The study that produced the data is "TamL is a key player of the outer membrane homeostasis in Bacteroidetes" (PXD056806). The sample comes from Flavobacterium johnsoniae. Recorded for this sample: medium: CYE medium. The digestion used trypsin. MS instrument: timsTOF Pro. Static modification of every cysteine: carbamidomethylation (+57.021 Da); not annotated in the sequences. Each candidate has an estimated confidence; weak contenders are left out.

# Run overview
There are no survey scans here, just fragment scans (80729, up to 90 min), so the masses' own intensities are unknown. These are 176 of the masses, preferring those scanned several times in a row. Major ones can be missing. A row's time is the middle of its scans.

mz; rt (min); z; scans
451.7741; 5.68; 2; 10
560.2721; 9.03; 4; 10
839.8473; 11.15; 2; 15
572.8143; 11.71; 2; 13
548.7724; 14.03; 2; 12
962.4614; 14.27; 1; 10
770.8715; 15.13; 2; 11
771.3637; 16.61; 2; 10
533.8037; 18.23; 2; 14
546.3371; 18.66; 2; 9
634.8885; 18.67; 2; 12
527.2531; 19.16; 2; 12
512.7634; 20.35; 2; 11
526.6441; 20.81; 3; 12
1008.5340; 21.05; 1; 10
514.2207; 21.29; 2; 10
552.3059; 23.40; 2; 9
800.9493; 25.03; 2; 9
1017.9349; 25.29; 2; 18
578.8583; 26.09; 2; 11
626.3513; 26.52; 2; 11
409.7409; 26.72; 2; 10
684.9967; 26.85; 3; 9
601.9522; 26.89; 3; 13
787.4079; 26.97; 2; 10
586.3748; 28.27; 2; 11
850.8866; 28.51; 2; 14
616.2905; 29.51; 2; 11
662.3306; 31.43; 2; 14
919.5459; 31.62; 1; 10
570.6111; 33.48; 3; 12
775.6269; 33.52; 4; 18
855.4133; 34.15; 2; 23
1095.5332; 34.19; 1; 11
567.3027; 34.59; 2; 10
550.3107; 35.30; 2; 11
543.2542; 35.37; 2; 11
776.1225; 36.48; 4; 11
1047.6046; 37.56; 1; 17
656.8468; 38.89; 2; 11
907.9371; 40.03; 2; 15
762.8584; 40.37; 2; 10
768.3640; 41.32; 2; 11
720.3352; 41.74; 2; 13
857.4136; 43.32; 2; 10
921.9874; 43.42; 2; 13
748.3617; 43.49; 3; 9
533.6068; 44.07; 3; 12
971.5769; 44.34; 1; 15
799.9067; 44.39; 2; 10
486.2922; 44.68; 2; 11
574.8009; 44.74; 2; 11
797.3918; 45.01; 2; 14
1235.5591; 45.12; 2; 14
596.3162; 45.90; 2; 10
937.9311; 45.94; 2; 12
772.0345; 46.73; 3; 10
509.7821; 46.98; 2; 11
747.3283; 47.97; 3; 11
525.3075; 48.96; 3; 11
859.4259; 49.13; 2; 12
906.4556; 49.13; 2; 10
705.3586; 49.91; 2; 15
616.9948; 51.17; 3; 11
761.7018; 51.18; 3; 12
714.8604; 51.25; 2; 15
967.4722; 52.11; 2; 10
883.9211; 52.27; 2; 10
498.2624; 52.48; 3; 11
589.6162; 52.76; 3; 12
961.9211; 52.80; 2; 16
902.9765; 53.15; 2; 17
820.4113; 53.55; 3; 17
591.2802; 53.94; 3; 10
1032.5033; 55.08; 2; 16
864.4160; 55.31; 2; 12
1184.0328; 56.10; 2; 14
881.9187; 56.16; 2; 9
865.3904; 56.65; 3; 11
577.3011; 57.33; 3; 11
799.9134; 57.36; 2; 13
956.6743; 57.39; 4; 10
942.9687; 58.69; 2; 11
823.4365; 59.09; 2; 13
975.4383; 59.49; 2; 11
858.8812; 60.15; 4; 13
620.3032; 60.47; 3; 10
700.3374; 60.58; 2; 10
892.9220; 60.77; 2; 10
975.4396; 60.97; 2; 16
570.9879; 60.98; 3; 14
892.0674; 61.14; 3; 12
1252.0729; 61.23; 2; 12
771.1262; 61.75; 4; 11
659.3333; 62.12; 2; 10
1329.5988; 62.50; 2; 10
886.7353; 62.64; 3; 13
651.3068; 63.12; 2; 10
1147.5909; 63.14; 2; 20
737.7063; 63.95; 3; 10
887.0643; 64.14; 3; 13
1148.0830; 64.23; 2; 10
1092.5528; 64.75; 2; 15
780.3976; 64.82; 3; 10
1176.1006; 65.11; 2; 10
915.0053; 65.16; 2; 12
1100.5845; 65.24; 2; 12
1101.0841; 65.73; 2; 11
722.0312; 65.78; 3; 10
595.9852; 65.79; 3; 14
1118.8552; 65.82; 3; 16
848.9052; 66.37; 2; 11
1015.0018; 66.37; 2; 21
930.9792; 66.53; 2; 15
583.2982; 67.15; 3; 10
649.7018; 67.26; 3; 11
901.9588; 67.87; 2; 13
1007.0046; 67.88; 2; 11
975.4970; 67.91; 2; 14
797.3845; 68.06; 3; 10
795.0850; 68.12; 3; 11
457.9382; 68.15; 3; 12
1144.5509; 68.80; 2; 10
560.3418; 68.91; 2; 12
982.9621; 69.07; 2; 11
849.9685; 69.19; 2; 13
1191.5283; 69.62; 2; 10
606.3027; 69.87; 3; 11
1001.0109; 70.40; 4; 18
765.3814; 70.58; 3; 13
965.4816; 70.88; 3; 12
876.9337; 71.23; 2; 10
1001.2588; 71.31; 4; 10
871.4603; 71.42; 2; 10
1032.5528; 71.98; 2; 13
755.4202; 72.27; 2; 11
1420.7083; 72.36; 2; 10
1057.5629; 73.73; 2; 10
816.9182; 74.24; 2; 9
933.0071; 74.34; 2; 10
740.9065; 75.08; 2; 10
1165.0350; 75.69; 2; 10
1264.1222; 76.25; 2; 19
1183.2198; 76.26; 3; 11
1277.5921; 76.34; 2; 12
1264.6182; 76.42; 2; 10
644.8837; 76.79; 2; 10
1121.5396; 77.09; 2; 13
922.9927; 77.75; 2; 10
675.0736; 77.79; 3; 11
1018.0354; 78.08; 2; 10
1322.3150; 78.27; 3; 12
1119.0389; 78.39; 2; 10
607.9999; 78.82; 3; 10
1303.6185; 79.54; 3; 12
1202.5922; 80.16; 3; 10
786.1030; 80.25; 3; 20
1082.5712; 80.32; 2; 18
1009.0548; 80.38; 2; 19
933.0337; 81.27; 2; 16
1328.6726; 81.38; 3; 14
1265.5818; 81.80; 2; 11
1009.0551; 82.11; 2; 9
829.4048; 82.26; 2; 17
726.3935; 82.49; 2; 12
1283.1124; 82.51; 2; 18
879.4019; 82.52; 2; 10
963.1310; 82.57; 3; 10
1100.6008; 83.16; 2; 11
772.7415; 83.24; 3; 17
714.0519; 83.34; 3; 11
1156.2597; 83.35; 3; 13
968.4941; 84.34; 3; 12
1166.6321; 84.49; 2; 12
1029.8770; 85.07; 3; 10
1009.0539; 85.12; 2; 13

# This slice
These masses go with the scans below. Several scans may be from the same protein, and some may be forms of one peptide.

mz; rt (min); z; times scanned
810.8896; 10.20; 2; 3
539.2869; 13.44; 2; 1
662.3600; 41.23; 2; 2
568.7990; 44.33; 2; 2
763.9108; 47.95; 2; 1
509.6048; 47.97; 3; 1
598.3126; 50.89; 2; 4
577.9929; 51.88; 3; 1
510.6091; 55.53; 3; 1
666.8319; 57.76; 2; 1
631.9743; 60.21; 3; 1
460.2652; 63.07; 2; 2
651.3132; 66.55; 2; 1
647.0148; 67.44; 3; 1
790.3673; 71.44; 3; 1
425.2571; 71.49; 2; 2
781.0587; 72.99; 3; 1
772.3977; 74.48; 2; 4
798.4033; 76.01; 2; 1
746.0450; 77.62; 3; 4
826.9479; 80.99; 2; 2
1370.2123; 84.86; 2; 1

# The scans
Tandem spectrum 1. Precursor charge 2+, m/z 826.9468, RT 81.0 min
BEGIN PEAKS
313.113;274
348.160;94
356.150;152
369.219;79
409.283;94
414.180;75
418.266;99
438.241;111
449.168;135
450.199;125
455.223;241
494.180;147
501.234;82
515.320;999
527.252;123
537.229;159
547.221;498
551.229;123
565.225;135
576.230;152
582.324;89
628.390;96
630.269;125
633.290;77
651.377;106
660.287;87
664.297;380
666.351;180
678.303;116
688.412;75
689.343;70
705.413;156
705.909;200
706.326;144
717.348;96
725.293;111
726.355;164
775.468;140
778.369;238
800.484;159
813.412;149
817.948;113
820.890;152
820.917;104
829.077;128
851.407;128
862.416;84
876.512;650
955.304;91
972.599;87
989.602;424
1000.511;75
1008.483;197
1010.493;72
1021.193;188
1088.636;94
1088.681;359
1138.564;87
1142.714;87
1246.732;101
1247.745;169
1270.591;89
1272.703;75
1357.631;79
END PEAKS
Sequence: DGAYSAVLTFLPTGLK
Estimated probability: 99%
Source protein: Solute:Na+ symporter, SSS family (SAMN05444388_101837, A0A1M5HFA0)
Fragment matches: y4 at 418.266, b5 at 494.180, y5 at 515.320, a6 at 537.229, b6-H2O at 547.221, b6 at 565.225, b7 at 664.297, y13^2 at 705.413, y13^2 M+1 at 705.909, y7 at 775.468, p-H2O^2 at 817.948, y8 at 876.512, y9 at 989.602, y10 at 1088.681, b11 at 1138.564, y12 at 1246.732

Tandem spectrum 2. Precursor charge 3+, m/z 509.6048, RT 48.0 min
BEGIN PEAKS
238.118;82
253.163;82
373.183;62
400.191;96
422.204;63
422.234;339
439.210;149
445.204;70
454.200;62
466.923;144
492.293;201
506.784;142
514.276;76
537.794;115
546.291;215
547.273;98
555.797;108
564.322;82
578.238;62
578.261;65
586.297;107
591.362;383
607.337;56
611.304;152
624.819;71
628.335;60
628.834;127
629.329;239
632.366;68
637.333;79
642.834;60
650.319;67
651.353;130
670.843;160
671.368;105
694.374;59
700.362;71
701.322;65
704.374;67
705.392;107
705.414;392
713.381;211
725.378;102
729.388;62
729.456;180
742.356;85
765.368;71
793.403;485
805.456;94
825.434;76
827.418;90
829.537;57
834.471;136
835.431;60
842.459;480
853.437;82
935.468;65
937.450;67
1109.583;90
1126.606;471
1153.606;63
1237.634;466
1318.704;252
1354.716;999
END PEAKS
Sequence: TAVENGLHNVAFVR
Estimated probability: 99%
Source protein: tRNA (guanine-N(7)-)-methyltransferase (trmB, A0A1M5GXB0)
Fragment matches: y4 at 492.293, y9^2 at 506.784, y5 at 591.362, y11^2 at 628.335, y13-H2O^2 at 704.374, y6 at 705.414, y13^2 at 713.381, y7-NH3 at 825.434, y7 at 842.459, y10-NH3 at 1109.583, y10 at 1126.606, y11-H2O at 1237.634, y12 at 1354.716

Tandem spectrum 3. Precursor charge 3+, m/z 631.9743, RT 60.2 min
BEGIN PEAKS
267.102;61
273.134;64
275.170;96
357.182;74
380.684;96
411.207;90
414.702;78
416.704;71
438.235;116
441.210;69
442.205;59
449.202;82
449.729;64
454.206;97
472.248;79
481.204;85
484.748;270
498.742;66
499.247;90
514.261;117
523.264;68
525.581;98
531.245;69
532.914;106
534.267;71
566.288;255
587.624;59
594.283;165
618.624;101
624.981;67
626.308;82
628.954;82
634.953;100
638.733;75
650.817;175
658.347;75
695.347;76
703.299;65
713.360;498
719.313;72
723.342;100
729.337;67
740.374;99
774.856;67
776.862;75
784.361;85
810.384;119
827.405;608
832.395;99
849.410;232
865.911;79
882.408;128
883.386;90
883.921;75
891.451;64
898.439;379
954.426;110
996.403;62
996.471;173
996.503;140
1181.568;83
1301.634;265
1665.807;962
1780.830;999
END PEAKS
Sequence: IDVEHPSAFANFQYGAK
Estimated probability: 99%
Source protein: TonB-dependent receptor (Fjoh_2098, A5FI41)
Fragment matches: y3 at 275.170, y6^2 at 357.182, b7-H2O^2 at 380.684, y4 at 438.235, y8-NH3^2 at 441.210, y8^2 at 449.729, DVEH internal at 481.204, b9^2 at 498.742, y9^2 at 523.264, b10^2 at 534.267, y5 at 566.288, b5 at 594.283, p-NH3^3 at 626.308, y12^2 at 650.817, y6 at 713.360, y14-H2O^2 at 774.856, b14^2 at 810.384, y7 at 827.405, b8 at 849.410, b16-NH3^2 at 865.911, y16-NH3^2 at 882.408, y8 at 898.439, b9 at 996.471, b11 at 1181.568, y15 at 1665.807, y16 at 1780.830

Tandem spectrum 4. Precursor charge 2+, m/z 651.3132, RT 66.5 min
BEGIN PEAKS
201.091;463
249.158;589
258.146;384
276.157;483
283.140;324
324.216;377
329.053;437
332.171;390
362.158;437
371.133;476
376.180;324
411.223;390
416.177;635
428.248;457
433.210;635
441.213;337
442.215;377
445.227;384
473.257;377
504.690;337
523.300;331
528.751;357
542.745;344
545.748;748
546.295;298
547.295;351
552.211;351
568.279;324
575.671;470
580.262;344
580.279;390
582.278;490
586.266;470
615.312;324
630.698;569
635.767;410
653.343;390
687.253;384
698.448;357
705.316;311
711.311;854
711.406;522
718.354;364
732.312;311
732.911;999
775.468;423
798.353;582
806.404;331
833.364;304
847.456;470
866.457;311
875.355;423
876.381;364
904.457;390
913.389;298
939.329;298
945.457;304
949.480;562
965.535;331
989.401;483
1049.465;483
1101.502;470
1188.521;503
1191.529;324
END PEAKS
Sequence: ISLNYMFGNDK
Estimated probability: 99%
Source protein: TonB-dependent receptor (Fjoh_2098, A5FI41)
Fragment matches: y3 at 376.180, b4-NH3 at 411.223, y4-NH3 at 416.177, b4 at 428.248, y4 at 433.210, y9-NH3^2 at 542.745, y5 at 580.279, y10-NH3^2 at 586.266, b6-NH3 at 705.316, y6 at 711.311, y9 at 1101.502, y10 at 1188.521

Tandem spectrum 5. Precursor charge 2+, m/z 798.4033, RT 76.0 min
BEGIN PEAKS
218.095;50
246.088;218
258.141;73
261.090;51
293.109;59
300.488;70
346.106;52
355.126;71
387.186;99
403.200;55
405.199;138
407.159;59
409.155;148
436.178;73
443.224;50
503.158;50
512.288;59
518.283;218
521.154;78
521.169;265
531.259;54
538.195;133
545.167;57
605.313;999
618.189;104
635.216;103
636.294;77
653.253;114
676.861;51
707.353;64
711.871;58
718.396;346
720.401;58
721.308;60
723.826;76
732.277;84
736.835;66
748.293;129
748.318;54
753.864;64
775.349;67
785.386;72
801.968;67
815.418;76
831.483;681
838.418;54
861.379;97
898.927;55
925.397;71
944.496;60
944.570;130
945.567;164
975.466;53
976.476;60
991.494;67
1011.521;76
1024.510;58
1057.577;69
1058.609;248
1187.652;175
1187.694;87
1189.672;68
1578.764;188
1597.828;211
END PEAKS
Sequence: MNYENILISIEEK
Estimated probability: 99%
Source protein: Enoyl-CoA hydratase/isomerase (Fjoh_0936, A5FLF7)
Fragment matches: a2 at 218.095, b2 at 246.088, y2-H2O at 258.141, y3-H2O at 387.186, y3 at 405.199, NYE internal at 407.159, b3 at 409.155, y4 at 518.283, b4-NH3 at 521.169, b4 at 538.195, y5 at 605.313, b5-NH3 at 635.216, y6 at 718.396, b6-NH3 at 748.293, y7 at 831.483, b7-NH3 at 861.379, y8 at 944.570, b8 at 991.494, y9 at 1058.609, y10 at 1187.652

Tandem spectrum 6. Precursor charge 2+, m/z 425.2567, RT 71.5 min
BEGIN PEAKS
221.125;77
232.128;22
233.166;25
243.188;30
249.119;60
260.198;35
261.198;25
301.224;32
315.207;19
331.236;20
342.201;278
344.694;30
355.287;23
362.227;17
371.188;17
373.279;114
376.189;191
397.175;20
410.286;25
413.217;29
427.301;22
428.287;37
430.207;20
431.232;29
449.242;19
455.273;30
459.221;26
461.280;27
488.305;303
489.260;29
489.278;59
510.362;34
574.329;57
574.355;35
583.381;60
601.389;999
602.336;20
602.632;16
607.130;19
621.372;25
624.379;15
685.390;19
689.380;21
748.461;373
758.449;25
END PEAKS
Sequence: TFIDLLK
Estimated probability: 99%
Source protein: RagB/SusD domain protein (Fjoh_2712, A5FGD1)
Fragment matches: a2 at 221.125, b2 at 249.119, y2 at 260.198, IDL internal at 342.201, y3 at 373.279, b4-H2O at 459.221, y4 at 488.305, y5-H2O at 583.381, y5 at 601.389, b6-H2O at 685.390, y6 at 748.461

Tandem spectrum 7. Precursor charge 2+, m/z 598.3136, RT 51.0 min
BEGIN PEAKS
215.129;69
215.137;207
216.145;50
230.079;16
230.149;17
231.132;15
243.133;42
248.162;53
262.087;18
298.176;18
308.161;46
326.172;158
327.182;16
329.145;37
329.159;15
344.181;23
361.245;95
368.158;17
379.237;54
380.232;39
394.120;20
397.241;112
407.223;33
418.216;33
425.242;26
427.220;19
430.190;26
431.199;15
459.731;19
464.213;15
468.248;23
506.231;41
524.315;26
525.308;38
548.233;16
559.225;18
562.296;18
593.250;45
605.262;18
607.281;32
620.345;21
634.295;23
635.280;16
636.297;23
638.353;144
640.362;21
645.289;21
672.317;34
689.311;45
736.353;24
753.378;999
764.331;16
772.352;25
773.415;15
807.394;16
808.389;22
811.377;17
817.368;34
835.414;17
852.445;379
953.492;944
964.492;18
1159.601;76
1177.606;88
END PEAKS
Sequence: EITVDNYLTK
Estimated probability: 99%
Source protein: Saccharopine dehydrogenase [NAD(+), L-lysine-forming] (Fjoh_4787, A5FAH7)
Fragment matches: a2 at 215.137, DN internal at 230.079, y2-H2O at 230.149, y2-NH3 at 231.132, b2 at 243.133, y2 at 248.162, b3-H2O at 326.172, VDN internal at 329.145, b3 at 344.181, y3 at 361.245, y7-NH3^2 at 418.216, b4-H2O at 425.242, TVDN internal at 430.190, y8-H2O^2 at 468.248, y4 at 524.315, y5-H2O at 620.345, y5 at 638.353, b6 at 672.317, y6-NH3 at 736.353, y6 at 753.378, b7-H2O at 817.368, y7-NH3 at 835.414, y7 at 852.445, y8 at 953.492

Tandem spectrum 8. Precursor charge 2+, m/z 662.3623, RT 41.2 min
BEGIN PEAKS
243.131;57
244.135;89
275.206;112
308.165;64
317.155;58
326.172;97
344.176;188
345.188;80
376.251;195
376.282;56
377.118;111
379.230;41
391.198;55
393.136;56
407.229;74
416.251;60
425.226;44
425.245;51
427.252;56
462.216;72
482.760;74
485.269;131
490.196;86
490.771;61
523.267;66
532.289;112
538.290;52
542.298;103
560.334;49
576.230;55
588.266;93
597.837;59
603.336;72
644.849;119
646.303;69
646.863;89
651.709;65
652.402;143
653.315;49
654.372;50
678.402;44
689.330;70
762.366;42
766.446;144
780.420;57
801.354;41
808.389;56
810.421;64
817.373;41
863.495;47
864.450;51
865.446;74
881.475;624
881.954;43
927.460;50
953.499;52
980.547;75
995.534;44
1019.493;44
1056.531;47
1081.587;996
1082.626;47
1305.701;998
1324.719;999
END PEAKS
Relative to scan 7, the neutral mass is about 128.10 Da heavier. Recurring here: that scan's b2 and b3. Moved by the same mass: scan 7's y2 to 376.251 (y3 here), y4 to 652.402 (y5 here), y5 to 766.446 (y6 here), y6 to 881.475 (y7 here), y7 to 980.547 (y8 here).
Sequence: EITVDNYLTKK
Estimated probability: 99%
Source protein: Saccharopine dehydrogenase [NAD(+), L-lysine-forming] (Fjoh_4787, A5FAH7)
Fragment matches: b2 at 243.131, y2 at 275.206, b3-H2O at 326.172, b3 at 344.176, y3 at 376.251, NYL internal at 391.198, DNY internal at 393.136, b4-H2O at 425.245, y8^2 at 490.771, y9-H2O^2 at 532.289, y10^2 at 597.837, y5 at 652.402, y6 at 766.446, b7-H2O at 817.373, y7-NH3 at 864.450, y7 at 881.475, y8 at 980.547, y9 at 1081.587

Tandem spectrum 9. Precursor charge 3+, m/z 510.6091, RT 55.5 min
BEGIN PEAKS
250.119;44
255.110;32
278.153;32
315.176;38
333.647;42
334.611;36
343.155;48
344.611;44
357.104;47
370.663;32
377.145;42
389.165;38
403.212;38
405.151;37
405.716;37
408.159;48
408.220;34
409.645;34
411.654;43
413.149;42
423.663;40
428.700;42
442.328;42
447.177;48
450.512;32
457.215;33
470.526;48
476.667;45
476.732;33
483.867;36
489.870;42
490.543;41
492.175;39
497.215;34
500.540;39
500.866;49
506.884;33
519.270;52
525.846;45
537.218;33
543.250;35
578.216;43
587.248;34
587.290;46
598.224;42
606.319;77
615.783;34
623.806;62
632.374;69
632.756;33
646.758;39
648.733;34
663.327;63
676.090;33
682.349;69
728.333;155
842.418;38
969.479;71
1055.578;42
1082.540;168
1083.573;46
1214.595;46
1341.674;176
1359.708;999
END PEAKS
Sequence: GILDRDNNLQIMK
Estimated probability: 90%
Source protein: Glycosidase (Fjoh_0171, A5FNK7)
Fragment matches: y2 at 278.153, y10^2 at 623.806, y5 at 632.374, y11-H2O at 1341.674, y11 at 1359.708

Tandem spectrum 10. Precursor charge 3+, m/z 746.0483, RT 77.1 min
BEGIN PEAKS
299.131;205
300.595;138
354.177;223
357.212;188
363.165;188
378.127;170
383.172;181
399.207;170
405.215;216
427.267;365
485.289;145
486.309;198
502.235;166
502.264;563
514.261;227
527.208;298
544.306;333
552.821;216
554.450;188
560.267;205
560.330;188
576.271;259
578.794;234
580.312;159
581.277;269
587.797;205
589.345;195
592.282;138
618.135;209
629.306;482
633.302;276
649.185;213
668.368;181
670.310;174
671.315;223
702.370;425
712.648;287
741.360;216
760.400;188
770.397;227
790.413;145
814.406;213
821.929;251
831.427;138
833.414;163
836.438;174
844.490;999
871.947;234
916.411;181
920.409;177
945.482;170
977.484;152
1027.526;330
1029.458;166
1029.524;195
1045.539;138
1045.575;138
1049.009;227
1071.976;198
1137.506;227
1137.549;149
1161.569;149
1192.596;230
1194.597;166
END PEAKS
Sequence: GNNLYAAQIVQQFSSLGGPGSK
Estimated probability: 90%
Source protein: RagB/SusD domain protein (Fjoh_2712, A5FGD1)
Fragment matches: y6 at 502.264, y12-H2O^2 at 587.797, b6 at 633.302, b9 at 945.482, b10-NH3 at 1027.526, y12 at 1192.596

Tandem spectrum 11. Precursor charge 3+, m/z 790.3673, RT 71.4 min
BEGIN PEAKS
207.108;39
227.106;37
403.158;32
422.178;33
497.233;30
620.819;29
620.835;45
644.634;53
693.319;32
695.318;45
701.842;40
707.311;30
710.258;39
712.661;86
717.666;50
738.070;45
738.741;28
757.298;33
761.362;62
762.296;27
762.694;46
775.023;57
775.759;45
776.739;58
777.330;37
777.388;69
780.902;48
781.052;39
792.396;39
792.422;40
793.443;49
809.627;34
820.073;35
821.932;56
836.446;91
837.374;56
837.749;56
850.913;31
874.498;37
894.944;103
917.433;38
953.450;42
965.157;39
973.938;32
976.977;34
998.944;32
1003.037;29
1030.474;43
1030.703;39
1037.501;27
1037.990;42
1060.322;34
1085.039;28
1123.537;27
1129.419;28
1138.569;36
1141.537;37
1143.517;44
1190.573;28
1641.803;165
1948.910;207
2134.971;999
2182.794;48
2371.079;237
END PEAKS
Sequence: SFGECFGTQDFKEGTAAFLEK
Estimated probability: 90%
Source protein: Enoyl-CoA hydratase/isomerase (Fjoh_0936, A5FLF7)
Fragment matches: b4-H2O at 403.158, y11^2 at 620.835, y18^3 at 693.319, b6-H2O at 710.258, y8 at 836.446, y16^2 at 894.944, y18-H2O^2 at 1030.474, b10 at 1129.419, y20^2 at 1141.537, y15 at 1641.803, y17 at 1948.910, y19 at 2134.971

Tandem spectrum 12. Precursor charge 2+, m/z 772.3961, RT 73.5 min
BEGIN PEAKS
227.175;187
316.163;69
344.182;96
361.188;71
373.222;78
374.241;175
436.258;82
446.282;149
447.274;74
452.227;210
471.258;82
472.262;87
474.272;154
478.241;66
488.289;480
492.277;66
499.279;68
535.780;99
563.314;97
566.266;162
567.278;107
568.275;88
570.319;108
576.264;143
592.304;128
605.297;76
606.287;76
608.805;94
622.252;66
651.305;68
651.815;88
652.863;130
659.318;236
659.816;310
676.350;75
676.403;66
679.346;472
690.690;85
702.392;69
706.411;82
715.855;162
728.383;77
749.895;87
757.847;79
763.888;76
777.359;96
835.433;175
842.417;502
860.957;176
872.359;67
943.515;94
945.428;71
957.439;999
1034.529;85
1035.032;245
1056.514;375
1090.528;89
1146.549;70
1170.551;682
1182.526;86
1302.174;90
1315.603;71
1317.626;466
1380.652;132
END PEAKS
Sequence: IIFNVDYLNYNR
Estimated probability: 99%
Source protein: TonB-dependent receptor (Fjoh_2098, A5FI41)
Fragment matches: b2 at 227.175, FNV internal at 361.188, b3 at 374.241, y3 at 452.227, b4-NH3 at 471.258, IFNV internal at 474.272, b4 at 488.289, y4 at 566.266, b5-NH3 at 570.319, y10^2 at 659.318, y10^2 M+1 at 659.816, y5 at 679.346, b6 at 702.392, y11^2 at 715.855, p-NH3^2 at 763.888, y6 at 842.417, y7 at 957.439, y8 at 1056.514, y9 at 1170.551, y10 at 1317.626

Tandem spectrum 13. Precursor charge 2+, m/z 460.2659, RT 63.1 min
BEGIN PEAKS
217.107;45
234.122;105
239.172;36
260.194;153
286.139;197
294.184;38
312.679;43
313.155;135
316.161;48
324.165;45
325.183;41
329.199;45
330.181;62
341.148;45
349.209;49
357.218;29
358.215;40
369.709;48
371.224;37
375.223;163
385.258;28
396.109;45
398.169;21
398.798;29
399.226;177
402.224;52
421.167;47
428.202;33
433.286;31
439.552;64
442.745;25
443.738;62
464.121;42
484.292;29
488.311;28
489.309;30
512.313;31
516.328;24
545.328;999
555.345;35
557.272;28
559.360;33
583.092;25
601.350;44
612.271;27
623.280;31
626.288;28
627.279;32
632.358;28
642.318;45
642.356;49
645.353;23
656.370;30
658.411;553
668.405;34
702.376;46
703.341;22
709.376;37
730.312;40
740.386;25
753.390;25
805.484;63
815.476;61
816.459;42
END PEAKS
Sequence: NFIGIDIK
Estimated probability: 99%
Source protein: tRNA (guanine-N(7)-)-methyltransferase (trmB, A0A1M5GXB0)
Fragment matches: a2 at 234.122, y2 at 260.194, GID internal at 286.139, y3-H2O at 357.218, y3 at 375.223, IGID internal at 399.226, y4 at 488.311, y5 at 545.328, b6-H2O at 642.318, y6 at 658.411, y7 at 805.484

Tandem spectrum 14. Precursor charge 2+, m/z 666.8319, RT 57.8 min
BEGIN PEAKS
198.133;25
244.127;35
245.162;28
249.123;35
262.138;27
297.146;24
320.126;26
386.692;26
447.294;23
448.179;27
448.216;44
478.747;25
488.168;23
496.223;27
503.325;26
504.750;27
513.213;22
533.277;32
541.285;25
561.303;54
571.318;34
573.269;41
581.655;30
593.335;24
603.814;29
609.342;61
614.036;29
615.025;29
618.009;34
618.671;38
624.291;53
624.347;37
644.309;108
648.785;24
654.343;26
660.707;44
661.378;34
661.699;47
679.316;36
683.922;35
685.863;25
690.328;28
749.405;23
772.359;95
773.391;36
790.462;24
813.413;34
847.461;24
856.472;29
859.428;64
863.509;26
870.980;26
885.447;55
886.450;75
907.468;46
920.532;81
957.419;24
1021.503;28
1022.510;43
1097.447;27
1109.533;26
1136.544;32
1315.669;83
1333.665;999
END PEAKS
Sequence: LMDNVAQLWDK
Estimated probability: 40%
Lower-ranked matches: other - 60%
Fragment matches: y2-H2O at 244.127, y2 at 262.138, y3 at 448.216, y8-NH3^2 at 478.747, y4 at 561.303, b5 at 573.269, b6 at 644.309, b7 at 772.359, b8 at 885.447

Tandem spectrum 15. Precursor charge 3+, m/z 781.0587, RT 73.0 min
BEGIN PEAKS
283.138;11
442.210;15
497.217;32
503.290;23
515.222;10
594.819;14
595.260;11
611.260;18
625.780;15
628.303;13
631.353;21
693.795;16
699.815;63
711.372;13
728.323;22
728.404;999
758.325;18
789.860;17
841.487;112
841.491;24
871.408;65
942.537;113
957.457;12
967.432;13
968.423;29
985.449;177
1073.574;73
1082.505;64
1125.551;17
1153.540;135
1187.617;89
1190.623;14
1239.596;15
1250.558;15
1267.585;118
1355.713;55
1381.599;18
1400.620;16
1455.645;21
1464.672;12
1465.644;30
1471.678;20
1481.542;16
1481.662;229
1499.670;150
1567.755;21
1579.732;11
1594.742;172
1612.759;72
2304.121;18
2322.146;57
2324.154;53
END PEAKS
Sequence: unknown
Seems to contain ions of: GWHVDYINPANMTIPQTNLR/3 at m/z 780.72, with y4 at 503.290, b5 at 595.260, y5 at 631.353, y6 at 728.404, b6 at 758.325, y7 at 841.491, b7 at 871.408, y8 at 942.537, b8 at 985.449, y9 at 1073.574, b9 at 1082.505, b10 at 1153.540, y10 at 1187.617, b11 at 1267.585, y12 at 1355.713, b13 at 1499.670, b14 at 1612.759

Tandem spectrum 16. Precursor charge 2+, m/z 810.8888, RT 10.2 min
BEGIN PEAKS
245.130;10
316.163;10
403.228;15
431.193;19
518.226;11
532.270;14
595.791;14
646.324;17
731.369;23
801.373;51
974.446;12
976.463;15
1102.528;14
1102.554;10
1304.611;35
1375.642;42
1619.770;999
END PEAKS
Sequence: no peptide assigned
Seems to contain ions of: MIADSKNEAQEAGQK/2 at m/z 810.39, with b2 at 245.130, y4 at 403.228, b4 at 431.193, b5 at 518.226, y5 at 532.270, b6 at 646.324, y7 at 731.369, y10 at 1102.554, y12 at 1304.611, y13 at 1375.642

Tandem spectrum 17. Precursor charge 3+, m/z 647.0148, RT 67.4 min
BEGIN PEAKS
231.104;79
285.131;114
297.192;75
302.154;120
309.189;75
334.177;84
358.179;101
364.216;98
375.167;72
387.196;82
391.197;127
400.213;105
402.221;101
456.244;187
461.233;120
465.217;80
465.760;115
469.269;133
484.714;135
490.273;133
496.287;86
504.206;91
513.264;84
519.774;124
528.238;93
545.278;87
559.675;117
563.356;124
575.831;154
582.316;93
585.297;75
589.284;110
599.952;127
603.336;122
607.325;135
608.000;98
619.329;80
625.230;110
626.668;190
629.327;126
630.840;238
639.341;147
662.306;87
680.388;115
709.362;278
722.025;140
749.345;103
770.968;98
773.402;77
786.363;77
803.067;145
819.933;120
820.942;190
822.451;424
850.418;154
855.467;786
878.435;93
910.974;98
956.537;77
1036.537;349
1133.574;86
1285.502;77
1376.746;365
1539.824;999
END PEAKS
Sequence: TQAVYVQLDVLEYNKR
Estimated probability: 99%
Source protein: Saccharopine dehydrogenase [NAD(+), L-lysine-forming] (Fjoh_4787, A5FAH7)
Fragment matches: AVY internal at 334.177, YVQ internal at 391.197, b4 at 400.213, VQLD internal at 456.244, b5-H2O at 545.278, y10-NH3^2 at 630.840, y10^2 at 639.341, y5 at 709.362, y13^2 at 819.933, y6 at 822.451, y14^2 at 855.467, y15-NH3^2 at 910.974, y8 at 1036.537, y11 at 1376.746, y12 at 1539.824

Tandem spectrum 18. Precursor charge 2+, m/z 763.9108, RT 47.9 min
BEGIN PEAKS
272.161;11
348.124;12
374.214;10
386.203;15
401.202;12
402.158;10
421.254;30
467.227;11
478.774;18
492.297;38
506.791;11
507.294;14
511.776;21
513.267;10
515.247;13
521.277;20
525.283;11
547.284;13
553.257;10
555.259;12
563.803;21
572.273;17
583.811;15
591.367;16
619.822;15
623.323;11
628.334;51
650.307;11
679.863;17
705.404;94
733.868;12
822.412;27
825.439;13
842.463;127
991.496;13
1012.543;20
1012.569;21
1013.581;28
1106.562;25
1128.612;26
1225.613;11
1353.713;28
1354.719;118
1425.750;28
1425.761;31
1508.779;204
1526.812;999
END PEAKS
The same neutral mass as scan 2, at another charge and at about the same time. The peaks in common include scan 2's y4, y5, y6, y7, y9^2, y11^2 and y12.
Sequence: TAVENGLHNVAFVR
Estimated probability: 99%
Source protein: tRNA (guanine-N(7)-)-methyltransferase (trmB, A0A1M5GXB0)
Fragment matches: b3 at 272.161, b4 at 401.202, y3 at 421.254, y4 at 492.297, y9^2 at 506.791, b5 at 515.247, y10^2 at 563.803, b6 at 572.273, y5 at 591.367, y11-NH3^2 at 619.822, y11^2 at 628.334, y6 at 705.404, b8 at 822.412, y7-NH3 at 825.439, y7 at 842.463, y9 at 1012.569, b11 at 1106.562, y12 at 1354.719, y13 at 1425.761, p at 1526.812

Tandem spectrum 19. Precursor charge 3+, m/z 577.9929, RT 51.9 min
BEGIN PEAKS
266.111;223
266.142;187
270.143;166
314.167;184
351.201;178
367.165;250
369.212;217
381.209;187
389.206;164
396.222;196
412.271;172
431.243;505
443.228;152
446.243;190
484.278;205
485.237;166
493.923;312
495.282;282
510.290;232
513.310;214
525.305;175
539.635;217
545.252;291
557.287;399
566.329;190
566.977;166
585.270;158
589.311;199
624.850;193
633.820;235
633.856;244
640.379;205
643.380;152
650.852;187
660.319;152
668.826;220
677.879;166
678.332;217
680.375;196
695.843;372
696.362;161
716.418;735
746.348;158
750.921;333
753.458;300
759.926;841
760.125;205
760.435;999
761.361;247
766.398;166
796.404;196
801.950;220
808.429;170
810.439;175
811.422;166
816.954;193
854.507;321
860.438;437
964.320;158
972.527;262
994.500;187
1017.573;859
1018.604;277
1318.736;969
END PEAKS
Sequence: VNSISTIYTLDIHKK
Estimated probability: 99%
Source protein: Solute:Na+ symporter, SSS family (SAMN05444388_101837, A0A1M5HFA0)
Fragment matches: SIST internal at 389.206, b4-H2O at 396.222, y3 at 412.271, y5 at 640.379, y12^2 at 716.418, y13-H2O^2 at 750.921, y6 at 753.458, y13^2 at 759.926, y14-NH3^2 at 808.429, y14^2 at 816.954, y7 at 854.507, b8-H2O at 860.438, y8 at 1017.573, y11 at 1318.736

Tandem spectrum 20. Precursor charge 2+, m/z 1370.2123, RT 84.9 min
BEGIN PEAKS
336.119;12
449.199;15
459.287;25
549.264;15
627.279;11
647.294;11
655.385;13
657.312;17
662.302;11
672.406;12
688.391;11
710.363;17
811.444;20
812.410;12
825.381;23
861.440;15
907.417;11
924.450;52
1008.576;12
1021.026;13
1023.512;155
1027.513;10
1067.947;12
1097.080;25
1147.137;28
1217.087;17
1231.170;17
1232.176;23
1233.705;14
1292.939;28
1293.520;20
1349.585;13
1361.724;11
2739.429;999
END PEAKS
Sequence: DYGLVNYVVPQEELLSFTNVIAQK
Estimated probability: 90%
Source protein: Enoyl-CoA hydratase/isomerase (Fjoh_0936, A5FLF7)
Fragment matches: b3 at 336.119, b4 at 449.199, y4 at 459.287, y6-NH3 at 655.385, b6 at 662.302, y6 at 672.406, b7 at 825.381, b8-NH3 at 907.417, b8 at 924.450, b9 at 1023.512, y22^2 at 1231.170, y11 at 1233.705, p-NH3^2 at 1361.724, p at 2739.429

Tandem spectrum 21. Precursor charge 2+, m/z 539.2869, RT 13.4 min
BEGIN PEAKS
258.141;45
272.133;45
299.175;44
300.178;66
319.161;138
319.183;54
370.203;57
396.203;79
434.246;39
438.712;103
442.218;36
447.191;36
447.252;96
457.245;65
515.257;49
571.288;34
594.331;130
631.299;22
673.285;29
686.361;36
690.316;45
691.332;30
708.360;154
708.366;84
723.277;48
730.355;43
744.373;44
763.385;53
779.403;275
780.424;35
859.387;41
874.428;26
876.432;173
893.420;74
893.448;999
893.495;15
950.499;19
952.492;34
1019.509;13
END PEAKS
Sequence: AINANFKDGK
Estimated probability: 99%
Source protein: Enoyl-CoA hydratase/isomerase (Fjoh_0936, A5FLF7)
Fragment matches: b3 at 299.175, y3 at 319.161, b4 at 370.203, y8-NH3^2 at 438.712, y4 at 447.252, y5 at 594.331, y6-NH3 at 691.332, y6 at 708.366, y7 at 779.403, b8 at 874.428, y8-NH3 at 876.432, y8 at 893.448

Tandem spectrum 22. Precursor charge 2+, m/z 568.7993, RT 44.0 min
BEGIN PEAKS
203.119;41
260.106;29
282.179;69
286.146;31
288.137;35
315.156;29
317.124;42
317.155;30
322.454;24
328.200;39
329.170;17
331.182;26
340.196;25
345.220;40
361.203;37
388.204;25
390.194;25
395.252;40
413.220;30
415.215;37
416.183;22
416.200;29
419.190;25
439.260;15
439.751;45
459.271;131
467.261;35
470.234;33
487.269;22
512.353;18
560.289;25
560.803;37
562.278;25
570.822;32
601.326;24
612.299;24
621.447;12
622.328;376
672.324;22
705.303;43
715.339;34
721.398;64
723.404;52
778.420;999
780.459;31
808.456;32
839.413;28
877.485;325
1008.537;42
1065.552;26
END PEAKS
Sequence: AGMVGVYNGIR
Estimated probability: 99%
Source protein: Saccharopine dehydrogenase [NAD(+), L-lysine-forming] (Fjoh_4787, A5FAH7)
Fragment matches: b3 at 260.106, GMV internal at 288.137, y3-NH3 at 328.200, y3 at 345.220, y6^2 at 361.203, a5 at 388.204, b5 at 416.200, y4 at 459.271, p-NH3^2 at 560.289, y5 at 622.328, y6 at 721.398, y7 at 778.420, y8 at 877.485, y9 at 1008.537, y10 at 1065.552

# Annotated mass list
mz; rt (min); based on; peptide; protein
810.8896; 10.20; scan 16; no label; -
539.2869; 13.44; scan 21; AINANFKDGK; Enoyl-CoA hydratase/isomerase (A5FLF7)
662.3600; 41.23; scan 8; EITVDNYLTKK; Saccharopine dehydrogenase [NAD(+), L-lysine-forming] (A5FAH7)
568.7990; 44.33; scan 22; AGMVGVYNGIR; Saccharopine dehydrogenase [NAD(+), L-lysine-forming] (A5FAH7)
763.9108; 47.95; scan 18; TAVENGLHNVAFVR; trmB
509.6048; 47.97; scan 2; TAVENGLHNVAFVR; trmB
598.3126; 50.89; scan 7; EITVDNYLTK; Saccharopine dehydrogenase [NAD(+), L-lysine-forming] (A5FAH7)
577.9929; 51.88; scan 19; VNSISTIYTLDIHKK; Solute:Na+ symporter, SSS family (A0A1M5HFA0)
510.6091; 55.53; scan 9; GILDRDNNLQIMK; Glycosidase (A5FNK7)
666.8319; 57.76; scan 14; LMDNVAQLWDK (only a guess); -
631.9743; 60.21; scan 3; IDVEHPSAFANFQYGAK; TonB-dependent receptor (A5FI41)
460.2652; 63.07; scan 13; NFIGIDIK; trmB
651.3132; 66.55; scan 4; ISLNYMFGNDK; TonB-dependent receptor (A5FI41)
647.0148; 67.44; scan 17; TQAVYVQLDVLEYNKR; Saccharopine dehydrogenase [NAD(+), L-lysine-forming] (A5FAH7)
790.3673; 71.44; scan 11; SFGECFGTQDFKEGTAAFLEK; Enoyl-CoA hydratase/isomerase (A5FLF7)
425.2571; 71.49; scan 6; TFIDLLK; RagB/SusD domain protein (A5FGD1)
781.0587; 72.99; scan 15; no label; -
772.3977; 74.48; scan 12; IIFNVDYLNYNR; TonB-dependent receptor (A5FI41)
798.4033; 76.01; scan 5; MNYENILISIEEK; Enoyl-CoA hydratase/isomerase (A5FLF7)
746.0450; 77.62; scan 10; GNNLYAAQIVQQFSSLGGPGSK; RagB/SusD domain protein (A5FGD1)
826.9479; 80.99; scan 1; DGAYSAVLTFLPTGLK; Solute:Na+ symporter, SSS family (A0A1M5HFA0)
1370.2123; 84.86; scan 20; DYGLVNYVVPQEELLSFTNVIAQK; Enoyl-CoA hydratase/isomerase (A5FLF7)

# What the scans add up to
- Scans 1 and 19: 2 peptides of Solute:Na+ symporter, SSS family (SAMN05444388_101837, A0A1M5HFA0). These scans cover residues 333-348 and 367-381 of its 561 residues.
- Scans 2, 13 and 18: 2 peptides of tRNA (guanine-N(7)-)-methyltransferase (trmB, A0A1M5GXB0). These scans cover residues 72-79 and 89-102 of its 225 residues.
- Scans 3, 4 and 12: 3 peptides of TonB-dependent receptor (Fjoh_2098, A5FI41). These scans cover residues 373-384, 423-439 and 766-776 of its 794 residues.
- Scans 5, 11, 20 and 21: 4 peptides of Enoyl-CoA hydratase/isomerase (Fjoh_0936, A5FLF7). These scans cover residues 1-13, 176-199, 214-223 and 232-252 of its 260 residues.
- Scans 6 and 10: 2 peptides of RagB/SusD domain protein (Fjoh_2712, A5FGD1). These scans cover residues 62-83 and 284-290 of its 504 residues.
- Scans 7, 8, 17 and 22: 4 peptides of Saccharopine dehydrogenase [NAD(+), L-lysine-forming] (Fjoh_4787, A5FAH7). These scans cover residues 133-143, 203-213 and 215-230 of its 400 residues.